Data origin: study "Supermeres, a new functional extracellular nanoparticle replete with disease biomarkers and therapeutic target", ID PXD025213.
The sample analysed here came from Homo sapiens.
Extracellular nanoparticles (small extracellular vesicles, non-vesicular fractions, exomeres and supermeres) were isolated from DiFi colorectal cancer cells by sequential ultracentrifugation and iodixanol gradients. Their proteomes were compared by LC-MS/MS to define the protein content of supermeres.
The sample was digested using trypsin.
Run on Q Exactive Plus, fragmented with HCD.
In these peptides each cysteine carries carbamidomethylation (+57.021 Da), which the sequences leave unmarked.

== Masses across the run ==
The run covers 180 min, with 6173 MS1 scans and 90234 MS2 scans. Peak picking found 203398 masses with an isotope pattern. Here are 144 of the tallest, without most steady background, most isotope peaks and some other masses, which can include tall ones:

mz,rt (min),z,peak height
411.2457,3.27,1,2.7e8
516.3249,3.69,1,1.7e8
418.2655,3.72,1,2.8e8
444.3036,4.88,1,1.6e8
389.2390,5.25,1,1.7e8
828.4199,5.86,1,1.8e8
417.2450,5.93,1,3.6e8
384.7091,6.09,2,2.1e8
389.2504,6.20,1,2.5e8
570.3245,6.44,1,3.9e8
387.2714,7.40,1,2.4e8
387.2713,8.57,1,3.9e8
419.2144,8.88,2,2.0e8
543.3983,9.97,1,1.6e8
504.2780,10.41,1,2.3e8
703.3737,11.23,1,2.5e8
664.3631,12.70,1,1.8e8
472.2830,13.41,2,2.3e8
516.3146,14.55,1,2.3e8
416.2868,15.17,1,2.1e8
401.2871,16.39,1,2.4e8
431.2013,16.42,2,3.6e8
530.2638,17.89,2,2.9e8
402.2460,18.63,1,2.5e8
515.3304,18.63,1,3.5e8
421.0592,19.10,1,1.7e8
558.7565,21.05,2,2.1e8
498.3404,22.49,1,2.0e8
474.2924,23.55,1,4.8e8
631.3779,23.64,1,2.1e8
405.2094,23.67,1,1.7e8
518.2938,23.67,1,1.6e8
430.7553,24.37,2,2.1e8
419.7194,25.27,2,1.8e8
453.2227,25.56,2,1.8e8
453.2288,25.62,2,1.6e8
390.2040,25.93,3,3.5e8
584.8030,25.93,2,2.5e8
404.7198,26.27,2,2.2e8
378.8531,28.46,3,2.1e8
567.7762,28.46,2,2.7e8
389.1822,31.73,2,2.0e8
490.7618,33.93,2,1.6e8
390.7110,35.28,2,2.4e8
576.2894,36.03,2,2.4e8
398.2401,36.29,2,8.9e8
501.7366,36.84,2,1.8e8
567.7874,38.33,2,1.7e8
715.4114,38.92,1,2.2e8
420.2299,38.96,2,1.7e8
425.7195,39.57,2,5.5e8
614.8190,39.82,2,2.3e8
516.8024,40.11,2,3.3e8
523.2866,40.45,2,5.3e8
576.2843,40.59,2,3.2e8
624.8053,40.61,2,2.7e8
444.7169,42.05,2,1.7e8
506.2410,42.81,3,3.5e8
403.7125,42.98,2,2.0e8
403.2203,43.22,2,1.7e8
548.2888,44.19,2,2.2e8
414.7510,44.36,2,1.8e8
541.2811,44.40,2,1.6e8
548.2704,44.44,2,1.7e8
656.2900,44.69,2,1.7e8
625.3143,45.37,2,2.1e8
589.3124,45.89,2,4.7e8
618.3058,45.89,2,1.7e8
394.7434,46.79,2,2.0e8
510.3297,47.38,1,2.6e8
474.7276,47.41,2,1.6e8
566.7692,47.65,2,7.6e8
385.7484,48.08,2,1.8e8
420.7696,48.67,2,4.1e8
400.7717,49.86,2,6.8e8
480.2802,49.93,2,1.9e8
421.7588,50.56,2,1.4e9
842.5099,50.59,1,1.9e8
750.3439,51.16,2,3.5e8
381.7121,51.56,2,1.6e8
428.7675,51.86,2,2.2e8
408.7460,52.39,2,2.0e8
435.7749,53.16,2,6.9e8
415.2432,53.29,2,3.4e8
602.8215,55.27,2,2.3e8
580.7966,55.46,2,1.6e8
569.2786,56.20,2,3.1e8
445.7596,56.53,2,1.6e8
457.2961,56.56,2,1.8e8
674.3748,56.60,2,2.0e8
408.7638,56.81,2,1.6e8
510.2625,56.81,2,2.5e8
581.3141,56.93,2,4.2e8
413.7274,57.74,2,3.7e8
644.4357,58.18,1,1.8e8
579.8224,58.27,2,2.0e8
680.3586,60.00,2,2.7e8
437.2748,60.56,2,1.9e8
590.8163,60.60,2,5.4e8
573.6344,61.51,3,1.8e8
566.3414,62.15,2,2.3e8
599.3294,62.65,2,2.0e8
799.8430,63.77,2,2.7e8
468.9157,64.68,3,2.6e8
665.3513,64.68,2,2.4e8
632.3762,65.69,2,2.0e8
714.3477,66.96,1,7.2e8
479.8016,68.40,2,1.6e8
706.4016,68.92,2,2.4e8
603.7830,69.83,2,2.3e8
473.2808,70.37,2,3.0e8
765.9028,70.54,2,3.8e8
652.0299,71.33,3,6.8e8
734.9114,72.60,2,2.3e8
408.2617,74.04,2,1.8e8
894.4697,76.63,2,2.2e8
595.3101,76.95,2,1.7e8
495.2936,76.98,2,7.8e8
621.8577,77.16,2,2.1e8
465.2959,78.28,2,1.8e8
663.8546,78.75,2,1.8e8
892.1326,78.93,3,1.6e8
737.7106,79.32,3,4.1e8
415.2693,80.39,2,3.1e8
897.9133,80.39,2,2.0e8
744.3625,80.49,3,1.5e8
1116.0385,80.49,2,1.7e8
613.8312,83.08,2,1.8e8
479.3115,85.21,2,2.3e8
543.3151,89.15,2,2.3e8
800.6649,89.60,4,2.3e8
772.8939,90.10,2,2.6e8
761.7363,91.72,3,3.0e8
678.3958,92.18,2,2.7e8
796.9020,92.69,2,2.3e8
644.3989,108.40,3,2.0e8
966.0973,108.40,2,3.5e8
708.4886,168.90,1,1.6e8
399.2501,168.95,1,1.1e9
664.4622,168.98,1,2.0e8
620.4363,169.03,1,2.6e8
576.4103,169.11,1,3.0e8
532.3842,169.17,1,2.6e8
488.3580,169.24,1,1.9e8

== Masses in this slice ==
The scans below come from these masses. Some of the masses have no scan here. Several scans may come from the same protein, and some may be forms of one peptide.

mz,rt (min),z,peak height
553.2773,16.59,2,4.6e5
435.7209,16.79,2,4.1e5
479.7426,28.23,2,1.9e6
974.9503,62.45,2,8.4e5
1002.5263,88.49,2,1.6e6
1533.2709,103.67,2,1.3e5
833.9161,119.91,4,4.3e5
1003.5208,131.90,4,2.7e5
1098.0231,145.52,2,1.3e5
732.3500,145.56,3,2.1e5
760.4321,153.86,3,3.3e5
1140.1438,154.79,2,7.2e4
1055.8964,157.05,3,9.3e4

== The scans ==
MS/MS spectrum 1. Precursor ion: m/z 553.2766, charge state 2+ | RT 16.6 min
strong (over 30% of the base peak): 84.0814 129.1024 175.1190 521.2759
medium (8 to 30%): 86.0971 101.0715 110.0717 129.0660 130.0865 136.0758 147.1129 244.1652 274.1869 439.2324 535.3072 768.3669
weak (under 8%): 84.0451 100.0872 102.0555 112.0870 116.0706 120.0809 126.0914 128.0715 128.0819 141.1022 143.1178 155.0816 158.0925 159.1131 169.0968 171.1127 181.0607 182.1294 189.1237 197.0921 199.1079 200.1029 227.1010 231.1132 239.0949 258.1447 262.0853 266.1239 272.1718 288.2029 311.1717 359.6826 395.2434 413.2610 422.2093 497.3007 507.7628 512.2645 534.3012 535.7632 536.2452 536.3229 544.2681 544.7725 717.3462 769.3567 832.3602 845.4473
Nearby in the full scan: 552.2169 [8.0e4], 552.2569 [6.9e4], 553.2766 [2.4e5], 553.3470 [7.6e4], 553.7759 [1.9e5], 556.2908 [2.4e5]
Ion assignments:
84.0451 → Imm-E-18
101.0715 → a2
102.0555 → Imm-E
112.0870 → Imm-R-17
129.0660 → b2
158.0925 → y1-17
175.1190 → y1
200.1029 → b3
274.1869 → y2
521.2759 → prec-64^2+
544.2681 → prec-18^2+
544.7725 → prec-18^2+ M+1
768.3669 → b8-64
832.3602 → b8
Proposed peptide: GAAAM(+15.99)REEVR, probability 0.35

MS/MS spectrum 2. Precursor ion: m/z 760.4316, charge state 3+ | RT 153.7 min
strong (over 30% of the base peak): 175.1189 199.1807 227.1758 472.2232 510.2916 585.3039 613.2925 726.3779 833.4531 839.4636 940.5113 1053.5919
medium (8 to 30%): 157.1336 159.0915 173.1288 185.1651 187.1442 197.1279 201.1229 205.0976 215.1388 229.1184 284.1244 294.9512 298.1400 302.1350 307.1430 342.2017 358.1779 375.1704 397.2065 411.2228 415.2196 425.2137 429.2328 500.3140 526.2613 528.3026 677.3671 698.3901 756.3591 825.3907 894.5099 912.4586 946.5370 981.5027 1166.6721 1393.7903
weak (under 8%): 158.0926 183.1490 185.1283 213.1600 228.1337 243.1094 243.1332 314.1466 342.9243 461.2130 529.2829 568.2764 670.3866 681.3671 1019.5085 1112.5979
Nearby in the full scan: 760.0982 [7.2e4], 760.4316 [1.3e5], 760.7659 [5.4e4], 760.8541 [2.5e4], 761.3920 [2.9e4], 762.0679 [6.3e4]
Ion assignments:
158.0926 → y1-17
173.1288 → internal-LS-28
175.1189 → y1
187.1442 → internal-LT-28
197.1279 → internal-VP
199.1807 → a2
201.1229 → internal-LS
215.1388 → internal-LT
227.1758 → b2
228.1337 → internal-NL
229.1184 → internal-ID
284.1244 → internal-DSV-18
302.1350 → internal-DSV
342.2017 → b3
358.1779 → internal-PLM(+15.99)
375.1704 → internal-LM(+15.99)N
411.2228 → b4-18
415.2196 → internal-IDSV
425.2137 → y3
429.2328 → b4
472.2232 → internal-PLM(+15.99)N
510.2916 → b5-18
526.2613 → y4
528.3026 → b5
585.3039 → internal-PLM(+15.99)NL
613.2925 → y5
698.3901 → internal-PLM(+15.99)NLL
726.3779 → y6
839.4636 → y7
940.5113 → y8
981.5027 → b9-18
1053.5919 → y9
1112.5979 → b10
1166.6721 → y10
1393.7903 → y12
Proposed peptide: LIDSVPLM(+15.99)NLLLTLLSTSYR isolated at M+1, probability 0.98

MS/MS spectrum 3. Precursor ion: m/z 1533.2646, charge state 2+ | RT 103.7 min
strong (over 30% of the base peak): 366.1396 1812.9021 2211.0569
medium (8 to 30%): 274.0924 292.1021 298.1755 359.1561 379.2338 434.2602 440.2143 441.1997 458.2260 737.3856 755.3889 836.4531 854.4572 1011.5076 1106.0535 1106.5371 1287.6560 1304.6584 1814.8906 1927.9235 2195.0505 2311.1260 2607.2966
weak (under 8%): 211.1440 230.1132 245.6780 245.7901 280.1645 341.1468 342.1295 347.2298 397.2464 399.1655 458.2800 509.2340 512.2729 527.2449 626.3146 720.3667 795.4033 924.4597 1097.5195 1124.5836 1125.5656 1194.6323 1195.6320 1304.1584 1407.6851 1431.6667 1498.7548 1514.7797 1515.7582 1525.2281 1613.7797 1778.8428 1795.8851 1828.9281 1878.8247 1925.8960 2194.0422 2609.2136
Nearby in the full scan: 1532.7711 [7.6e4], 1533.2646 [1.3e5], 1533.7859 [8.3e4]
Ion assignments:
211.1440 → internal-PL
230.1132 → b2
280.1645 → internal-PLS-18
298.1755 → internal-PLS
341.1468 → b3-18
342.1295 → b3-17
347.2298 → y3
359.1561 → b3
397.2464 → internal-VPLS
399.1655 → internal-PWD
434.2602 → y4
440.2143 → b4-18
441.1997 → b4-17
458.2260 → b4
527.2449 → internal-YLSY
737.3856 → b7-18
755.3889 → b7
836.4531 → b8-18
854.4572 → b8
1011.5076 → y9
1097.5195 → y19-17^2+
1106.0535 → y19^2+
1124.5836 → y10
1287.6560 → y11
1304.1584 → y23^2+
1304.6584 → y23^2+ M+1
1514.7797 → y13
1795.8851 → y16-17
1812.9021 → y16
1927.9235 → y17
2194.0422 → y19-17
2195.0505 → y19-17 M+1
2211.0569 → y19
2607.2966 → y23
Proposed peptide: QTEVPLSVPWDPSNQVYLSYNNVSSLK isolated at M+1, probability 0.99

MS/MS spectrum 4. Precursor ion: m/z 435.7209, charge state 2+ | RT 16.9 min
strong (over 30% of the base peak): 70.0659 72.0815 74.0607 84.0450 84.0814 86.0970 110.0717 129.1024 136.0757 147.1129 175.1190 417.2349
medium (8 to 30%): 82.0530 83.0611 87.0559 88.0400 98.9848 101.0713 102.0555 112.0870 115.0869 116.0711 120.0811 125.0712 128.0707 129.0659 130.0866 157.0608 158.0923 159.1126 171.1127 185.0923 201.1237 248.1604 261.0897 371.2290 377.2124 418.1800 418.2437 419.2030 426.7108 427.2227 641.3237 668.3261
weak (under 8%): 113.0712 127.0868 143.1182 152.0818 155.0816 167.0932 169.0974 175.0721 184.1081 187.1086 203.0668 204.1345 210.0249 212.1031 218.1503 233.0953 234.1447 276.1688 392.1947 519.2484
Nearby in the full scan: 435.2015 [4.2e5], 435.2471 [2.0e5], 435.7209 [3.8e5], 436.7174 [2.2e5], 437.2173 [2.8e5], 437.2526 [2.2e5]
Ion assignments:
74.0607 → Imm-T
84.0450 → Imm-Q-17
101.0713 → a1
112.0870 → Imm-R-17
136.0757 → Imm-Y
158.0923 → y1-17
175.1190 → y1
212.1031 → b2-18
276.1688 → y2
377.2124 → y3
426.7108 → prec-18^2+
641.3237 → y5
Proposed peptide: QTTYTTR, probability 0.40

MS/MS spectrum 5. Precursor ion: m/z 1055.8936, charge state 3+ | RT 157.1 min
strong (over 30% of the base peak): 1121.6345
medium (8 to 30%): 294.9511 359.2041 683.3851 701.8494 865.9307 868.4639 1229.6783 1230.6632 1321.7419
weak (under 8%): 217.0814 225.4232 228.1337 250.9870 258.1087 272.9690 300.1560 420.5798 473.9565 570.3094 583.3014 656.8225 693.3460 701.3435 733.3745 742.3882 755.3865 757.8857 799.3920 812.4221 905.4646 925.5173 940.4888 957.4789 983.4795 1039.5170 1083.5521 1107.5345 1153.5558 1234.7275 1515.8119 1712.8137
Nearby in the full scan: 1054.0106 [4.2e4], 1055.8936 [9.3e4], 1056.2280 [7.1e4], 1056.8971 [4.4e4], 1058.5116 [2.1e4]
Ion assignments:
217.0814 → internal-DT
228.1337 → internal-LN
300.1560 → internal-ALD
359.2041 → y3
583.3014 → b11-18^2+
656.8225 → b12-18^2+
683.3851 → y6
701.3435 → b13^2+
701.8494 → b13^2+ M+1
755.3865 → b7
757.8857 → b14^2+
812.4221 → y7
865.9307 → b16^2+
868.4639 → b8
925.5173 → y8
957.4789 → b18-17^2+
983.4795 → b9
1121.6345 → y10
1234.7275 → y11
1321.7419 → y12
1712.8137 → b16-18
Proposed peptide: NGFHSLVIDVTM(+15.99)ALDTLSLPVLEPLNPSR isolated at M+1, probability 0.90

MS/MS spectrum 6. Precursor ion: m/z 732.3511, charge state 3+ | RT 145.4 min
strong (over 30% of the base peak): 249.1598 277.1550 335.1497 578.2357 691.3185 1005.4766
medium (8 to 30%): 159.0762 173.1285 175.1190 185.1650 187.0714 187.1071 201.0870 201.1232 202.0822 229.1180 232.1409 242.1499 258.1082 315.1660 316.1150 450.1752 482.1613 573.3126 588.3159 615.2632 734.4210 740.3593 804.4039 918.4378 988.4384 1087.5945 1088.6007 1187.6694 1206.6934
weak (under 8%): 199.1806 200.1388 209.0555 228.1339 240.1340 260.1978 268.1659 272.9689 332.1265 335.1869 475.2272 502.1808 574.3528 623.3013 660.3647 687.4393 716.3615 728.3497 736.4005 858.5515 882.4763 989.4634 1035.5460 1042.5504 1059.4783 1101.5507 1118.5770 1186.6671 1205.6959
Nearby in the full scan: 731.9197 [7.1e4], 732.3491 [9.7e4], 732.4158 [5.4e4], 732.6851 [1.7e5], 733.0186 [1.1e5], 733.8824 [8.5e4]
Ion assignments:
159.0762 → a2
173.1285 → internal-LS-28
175.1190 → y1
187.0714 → b2
200.1388 → internal-NI-28
201.0870 → internal-AE
201.1232 → internal-LS
202.0822 → internal-SN
228.1339 → internal-NI
229.1180 → internal-DL
242.1499 → internal-LQ
258.1082 → b3
315.1660 → internal-LSN
316.1150 → internal-DAE
335.1497 → y2
450.1752 → y3
502.1808 → b5
578.2357 → y4
615.2632 → b6
691.3185 → y5
728.3497 → b7
804.4039 → y6
918.4378 → y7
1005.4766 → y8
Proposed peptide: ADAEDLLDSFLSNILQDCR, probability 0.99

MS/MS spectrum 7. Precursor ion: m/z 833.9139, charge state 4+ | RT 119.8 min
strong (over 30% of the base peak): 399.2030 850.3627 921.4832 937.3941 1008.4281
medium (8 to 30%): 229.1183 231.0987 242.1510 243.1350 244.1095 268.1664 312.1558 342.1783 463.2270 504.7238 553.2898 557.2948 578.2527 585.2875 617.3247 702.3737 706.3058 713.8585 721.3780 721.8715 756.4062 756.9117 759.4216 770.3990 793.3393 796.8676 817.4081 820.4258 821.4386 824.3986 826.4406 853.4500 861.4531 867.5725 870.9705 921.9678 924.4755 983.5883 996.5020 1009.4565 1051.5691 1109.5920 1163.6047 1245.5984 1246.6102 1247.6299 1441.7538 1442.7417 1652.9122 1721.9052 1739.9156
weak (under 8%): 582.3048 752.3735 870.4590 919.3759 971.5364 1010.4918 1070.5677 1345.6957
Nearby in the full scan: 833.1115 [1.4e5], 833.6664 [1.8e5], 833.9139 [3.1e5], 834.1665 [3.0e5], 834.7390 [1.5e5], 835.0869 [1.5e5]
Ion assignments:
244.1095 → internal-GW
268.1664 → b3
342.1783 → internal-PPF
399.2030 → internal-PPFG
463.2270 → y4
504.7238 → y10^2+
578.2527 → y5
706.3058 → y6
713.8585 → b12^2+
770.3990 → b13^2+
793.3393 → y7
796.8676 → y15^2+
820.4258 → b7
850.3627 → y8
861.4531 → b15-18^2+
870.4590 → b15^2+
919.3759 → y9-18
937.3941 → y9
1008.4281 → y10
1010.4918 → y19^2+
1721.9052 → b15-18
1739.9156 → b15
Proposed peptide: APVYLFEQVQHNLLSPPFGWASGSQDSNSR isolated at M+1, probability 0.90

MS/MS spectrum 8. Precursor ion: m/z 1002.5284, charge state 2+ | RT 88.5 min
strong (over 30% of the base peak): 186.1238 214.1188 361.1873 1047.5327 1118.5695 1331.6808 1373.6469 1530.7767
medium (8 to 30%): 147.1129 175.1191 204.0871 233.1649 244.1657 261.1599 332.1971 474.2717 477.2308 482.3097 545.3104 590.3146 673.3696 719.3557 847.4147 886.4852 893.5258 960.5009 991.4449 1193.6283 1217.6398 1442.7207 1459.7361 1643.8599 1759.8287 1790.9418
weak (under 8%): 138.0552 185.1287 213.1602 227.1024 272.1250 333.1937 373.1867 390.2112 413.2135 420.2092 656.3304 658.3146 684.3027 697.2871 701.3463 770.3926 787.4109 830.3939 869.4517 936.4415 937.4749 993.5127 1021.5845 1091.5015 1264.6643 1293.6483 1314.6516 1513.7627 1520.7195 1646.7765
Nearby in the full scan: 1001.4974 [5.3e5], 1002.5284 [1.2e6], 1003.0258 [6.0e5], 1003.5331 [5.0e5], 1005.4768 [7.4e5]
Ion assignments:
147.1129 → y1
185.1287 → internal-IA
186.1238 → a2
214.1188 → b2
233.1649 → internal-FI-28
261.1599 → internal-FI
332.1971 → internal-FIA
333.1937 → a3
361.1873 → b3
413.2135 → internal-AQNV
420.2092 → y4
474.2717 → b4
477.2308 → y5
545.3104 → b5
590.3146 → y6
673.3696 → b6
701.3463 → y7-18
719.3557 → y7
787.4109 → b7
830.3939 → y8-17
847.4147 → y8
869.4517 → b8-17
886.4852 → b8
960.5009 → y9
993.5127 → prec-18^2+
1047.5327 → y10
1118.5695 → y11
1217.6398 → y12
1314.6516 → y13-17
1331.6808 → y13
1442.7207 → y14-17
1459.7361 → y14
1513.7627 → y15-17
1530.7767 → y15
1643.8599 → y16
1790.9418 → y17
Proposed peptide: NVFIAQNVASLQELGGSEK, probability 0.99

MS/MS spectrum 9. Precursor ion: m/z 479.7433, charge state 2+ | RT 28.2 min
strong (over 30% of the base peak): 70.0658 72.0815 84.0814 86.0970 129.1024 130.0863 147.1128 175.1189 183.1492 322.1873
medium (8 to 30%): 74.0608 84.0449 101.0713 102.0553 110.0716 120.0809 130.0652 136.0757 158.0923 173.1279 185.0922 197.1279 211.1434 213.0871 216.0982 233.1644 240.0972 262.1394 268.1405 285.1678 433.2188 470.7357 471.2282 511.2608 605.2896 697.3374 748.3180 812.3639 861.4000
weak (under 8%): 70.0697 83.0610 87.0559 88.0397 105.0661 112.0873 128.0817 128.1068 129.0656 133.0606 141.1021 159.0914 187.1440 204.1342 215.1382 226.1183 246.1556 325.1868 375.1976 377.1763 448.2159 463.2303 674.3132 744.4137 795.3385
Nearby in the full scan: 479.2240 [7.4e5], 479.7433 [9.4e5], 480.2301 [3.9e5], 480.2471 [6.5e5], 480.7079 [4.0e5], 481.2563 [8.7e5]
Ion assignments:
70.0658 → Imm-P
84.0449 → Imm-E-18
84.0814 → Imm-K-17
88.0397 → Imm-D
101.0713 → a1
102.0553 → Imm-E
112.0873 → Imm-R-17
129.1024 → y1-18
130.0863 → y1-17
147.1128 → y1
159.0914 → Imm-W
262.1394 → y2
268.1405 → b2-17
285.1678 → b2
448.2159 → y3
470.7357 → prec-18^2+
471.2282 → prec-17^2+
511.2608 → b4
674.3132 → y5
697.3374 → b5
795.3385 → b6-17
812.3639 → b6
Proposed peptide: QRPEWDK, probability 0.95

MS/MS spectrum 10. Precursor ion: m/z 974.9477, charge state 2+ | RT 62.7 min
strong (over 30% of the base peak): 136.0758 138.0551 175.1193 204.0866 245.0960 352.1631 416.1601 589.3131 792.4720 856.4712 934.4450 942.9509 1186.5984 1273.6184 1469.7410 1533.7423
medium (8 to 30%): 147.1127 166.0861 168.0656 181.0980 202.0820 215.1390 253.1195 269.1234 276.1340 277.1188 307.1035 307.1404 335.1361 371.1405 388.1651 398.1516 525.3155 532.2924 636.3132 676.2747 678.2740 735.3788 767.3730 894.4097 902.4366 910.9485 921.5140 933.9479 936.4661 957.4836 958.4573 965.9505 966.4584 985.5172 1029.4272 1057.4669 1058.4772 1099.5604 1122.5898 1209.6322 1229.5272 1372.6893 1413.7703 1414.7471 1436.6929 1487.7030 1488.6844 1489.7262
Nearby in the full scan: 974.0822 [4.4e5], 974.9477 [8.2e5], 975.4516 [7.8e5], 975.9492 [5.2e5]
Ion assignments:
136.0758 → Imm-Y
175.1193 → y1
181.0980 → b2-64
245.0960 → b2
269.1234 → internal-PGN
352.1631 → b4-64
388.1651 → a4
398.1516 → b4-18
416.1601 → b4
525.3155 → y5-64
532.2924 → y4
589.3131 → y5
676.2747 → b6
678.2740 → internal-PYSSNE
735.3788 → y14-64^2+
767.3730 → y14^2+
792.4720 → y8-64
856.4712 → y8
921.5140 → y9-64
942.9509 → prec-64^2+
965.9505 → prec-18^2+
966.4584 → prec-18^2+ M+1
985.5172 → y9
1029.4272 → b10-64
1099.5604 → y10
1122.5898 → y11-64
1186.5984 → y11
1209.6322 → y12-64
1273.6184 → y12
1372.6893 → y13-64
1436.6929 → y13
1469.7410 → y14-64
1533.7423 → y14
Proposed peptide: M(+15.99)PGNPYSSNEPGIGPLM(+15.99)R, probability 0.99

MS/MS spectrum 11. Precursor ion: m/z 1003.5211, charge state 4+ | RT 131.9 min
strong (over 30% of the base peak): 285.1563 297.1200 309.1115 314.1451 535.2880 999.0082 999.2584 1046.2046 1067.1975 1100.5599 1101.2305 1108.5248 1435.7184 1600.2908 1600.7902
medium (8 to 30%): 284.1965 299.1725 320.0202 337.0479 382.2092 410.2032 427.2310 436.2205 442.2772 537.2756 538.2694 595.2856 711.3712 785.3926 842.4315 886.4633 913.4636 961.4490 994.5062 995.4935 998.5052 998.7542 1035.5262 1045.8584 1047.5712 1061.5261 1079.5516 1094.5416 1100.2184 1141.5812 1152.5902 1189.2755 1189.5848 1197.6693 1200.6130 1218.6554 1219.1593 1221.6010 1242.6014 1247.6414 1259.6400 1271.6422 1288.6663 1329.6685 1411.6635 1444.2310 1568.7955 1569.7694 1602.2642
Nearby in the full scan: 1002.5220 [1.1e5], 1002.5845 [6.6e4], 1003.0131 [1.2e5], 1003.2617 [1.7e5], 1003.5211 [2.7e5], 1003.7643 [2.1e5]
Ion assignments:
285.1563 → internal-QGV
297.1200 → b3-17
299.1725 → internal-NAL
314.1451 → b3
410.2032 → b4-17
427.2310 → b4
537.2756 → b5-18
538.2694 → b5-17
595.2856 → b6-17
711.3712 → b7
961.4490 → y8
998.5052 → prec-18^4+
998.7542 → prec-17^4+
999.0082 → prec-17^4+ M+1
999.2584 → prec-17^4+ M+2
1067.1975 → y27^3+
1100.2184 → y28^3+
1100.5599 → b29^3+
1108.5248 → y9
1221.6010 → y10
1329.6685 → b24-17^2+
1600.2908 → y27^2+
1600.7902 → y27^2+ M+1
Proposed peptide: QNALQGVVPSETEDLNVEHLQM(+15.99)LLLIFHNFTETGR isolated at M+2, probability 0.45; or QNALQGVVPSETEDLN(+0.98)VEHLQM(+15.99)LLLIFHNFTETGR isolated at M+1, probability 0.10
Either deamidation, or the instrument picked a heavier isotope.

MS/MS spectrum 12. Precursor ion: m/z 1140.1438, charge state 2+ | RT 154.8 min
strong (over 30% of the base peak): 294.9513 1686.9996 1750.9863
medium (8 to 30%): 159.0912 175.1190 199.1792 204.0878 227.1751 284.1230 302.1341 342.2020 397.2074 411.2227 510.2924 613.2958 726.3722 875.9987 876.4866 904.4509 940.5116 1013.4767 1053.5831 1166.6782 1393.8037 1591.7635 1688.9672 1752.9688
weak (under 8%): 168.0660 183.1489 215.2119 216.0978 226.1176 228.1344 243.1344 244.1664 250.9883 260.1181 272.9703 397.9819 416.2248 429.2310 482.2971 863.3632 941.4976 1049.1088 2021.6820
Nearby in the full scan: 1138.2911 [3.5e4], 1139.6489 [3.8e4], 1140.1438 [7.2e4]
Ion assignments:
175.1190 → y1
199.1792 → a2
227.1751 → b2
228.1344 → internal-NL
284.1230 → internal-DSV-18
302.1341 → internal-DSV
342.2020 → b3
411.2227 → b4-18
429.2310 → b4
510.2924 → b5-18
613.2958 → y5
726.3722 → y6
875.9987 → y15^2+
940.5116 → y8
1053.5831 → y9
1166.6782 → y10
1393.8037 → y12
1750.9863 → y15
Proposed peptide: LIDSVPLM(+15.99)NLLLTLLSTSYR isolated at M+1, probability 0.99

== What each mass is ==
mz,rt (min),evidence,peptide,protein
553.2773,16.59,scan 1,GAAAM(+15.99)REEVR (only a guess),"UBR4, if the peptide is right"
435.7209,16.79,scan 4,QTTYTTR (only a guess),"IGF2R, if the peptide is right"
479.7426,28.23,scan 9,QRPEWDK,ACOT11
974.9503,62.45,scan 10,M(+15.99)PGNPYSSNEPGIGPLM(+15.99)R,UBR4
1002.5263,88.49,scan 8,NVFIAQNVASLQELGGSEK,UBR4
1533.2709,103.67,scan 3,QTEVPLSVPWDPSNQVYLSYNNVSSLK isolated at M+1,ACOT11
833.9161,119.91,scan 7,APVYLFEQVQHNLLSPPFGWASGSQDSNSR isolated at M+1,UBR4
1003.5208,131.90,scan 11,QNALQGVVPSETEDLNVEHLQM(+15.99)LLLIFHNFTETGR isolated at M+2 (only a guess),"UBR4, if the peptide is right"
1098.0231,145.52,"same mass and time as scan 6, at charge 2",ADAEDLLDSFLSNILQDCR,MMS19
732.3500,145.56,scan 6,ADAEDLLDSFLSNILQDCR,MMS19
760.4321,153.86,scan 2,LIDSVPLM(+15.99)NLLLTLLSTSYR isolated at M+1,UBR4
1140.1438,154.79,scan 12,LIDSVPLM(+15.99)NLLLTLLSTSYR isolated at M+1,UBR4
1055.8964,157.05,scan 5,NGFHSLVIDVTM(+15.99)ALDTLSLPVLEPLNPSR isolated at M+1,UBR4

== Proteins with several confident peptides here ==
- Scans 2, 5, 7, 8, 10 and 12: 5 peptides of E3 ubiquitin-protein ligase UBR4 (UBR4, Q5T4S7). These scans cover residues 237-255, 297-325, 524-543, 872-901 and 4367-4384 of its 5183 residues. Scans 1 and 11 may belong here too.
- Scans 3 and 9: 2 peptides of Acyl-coenzyme A thioesterase 11 (ACOT11, Q8WXI4). These scans cover residues 370-396 and 448-454 of its 607 residues.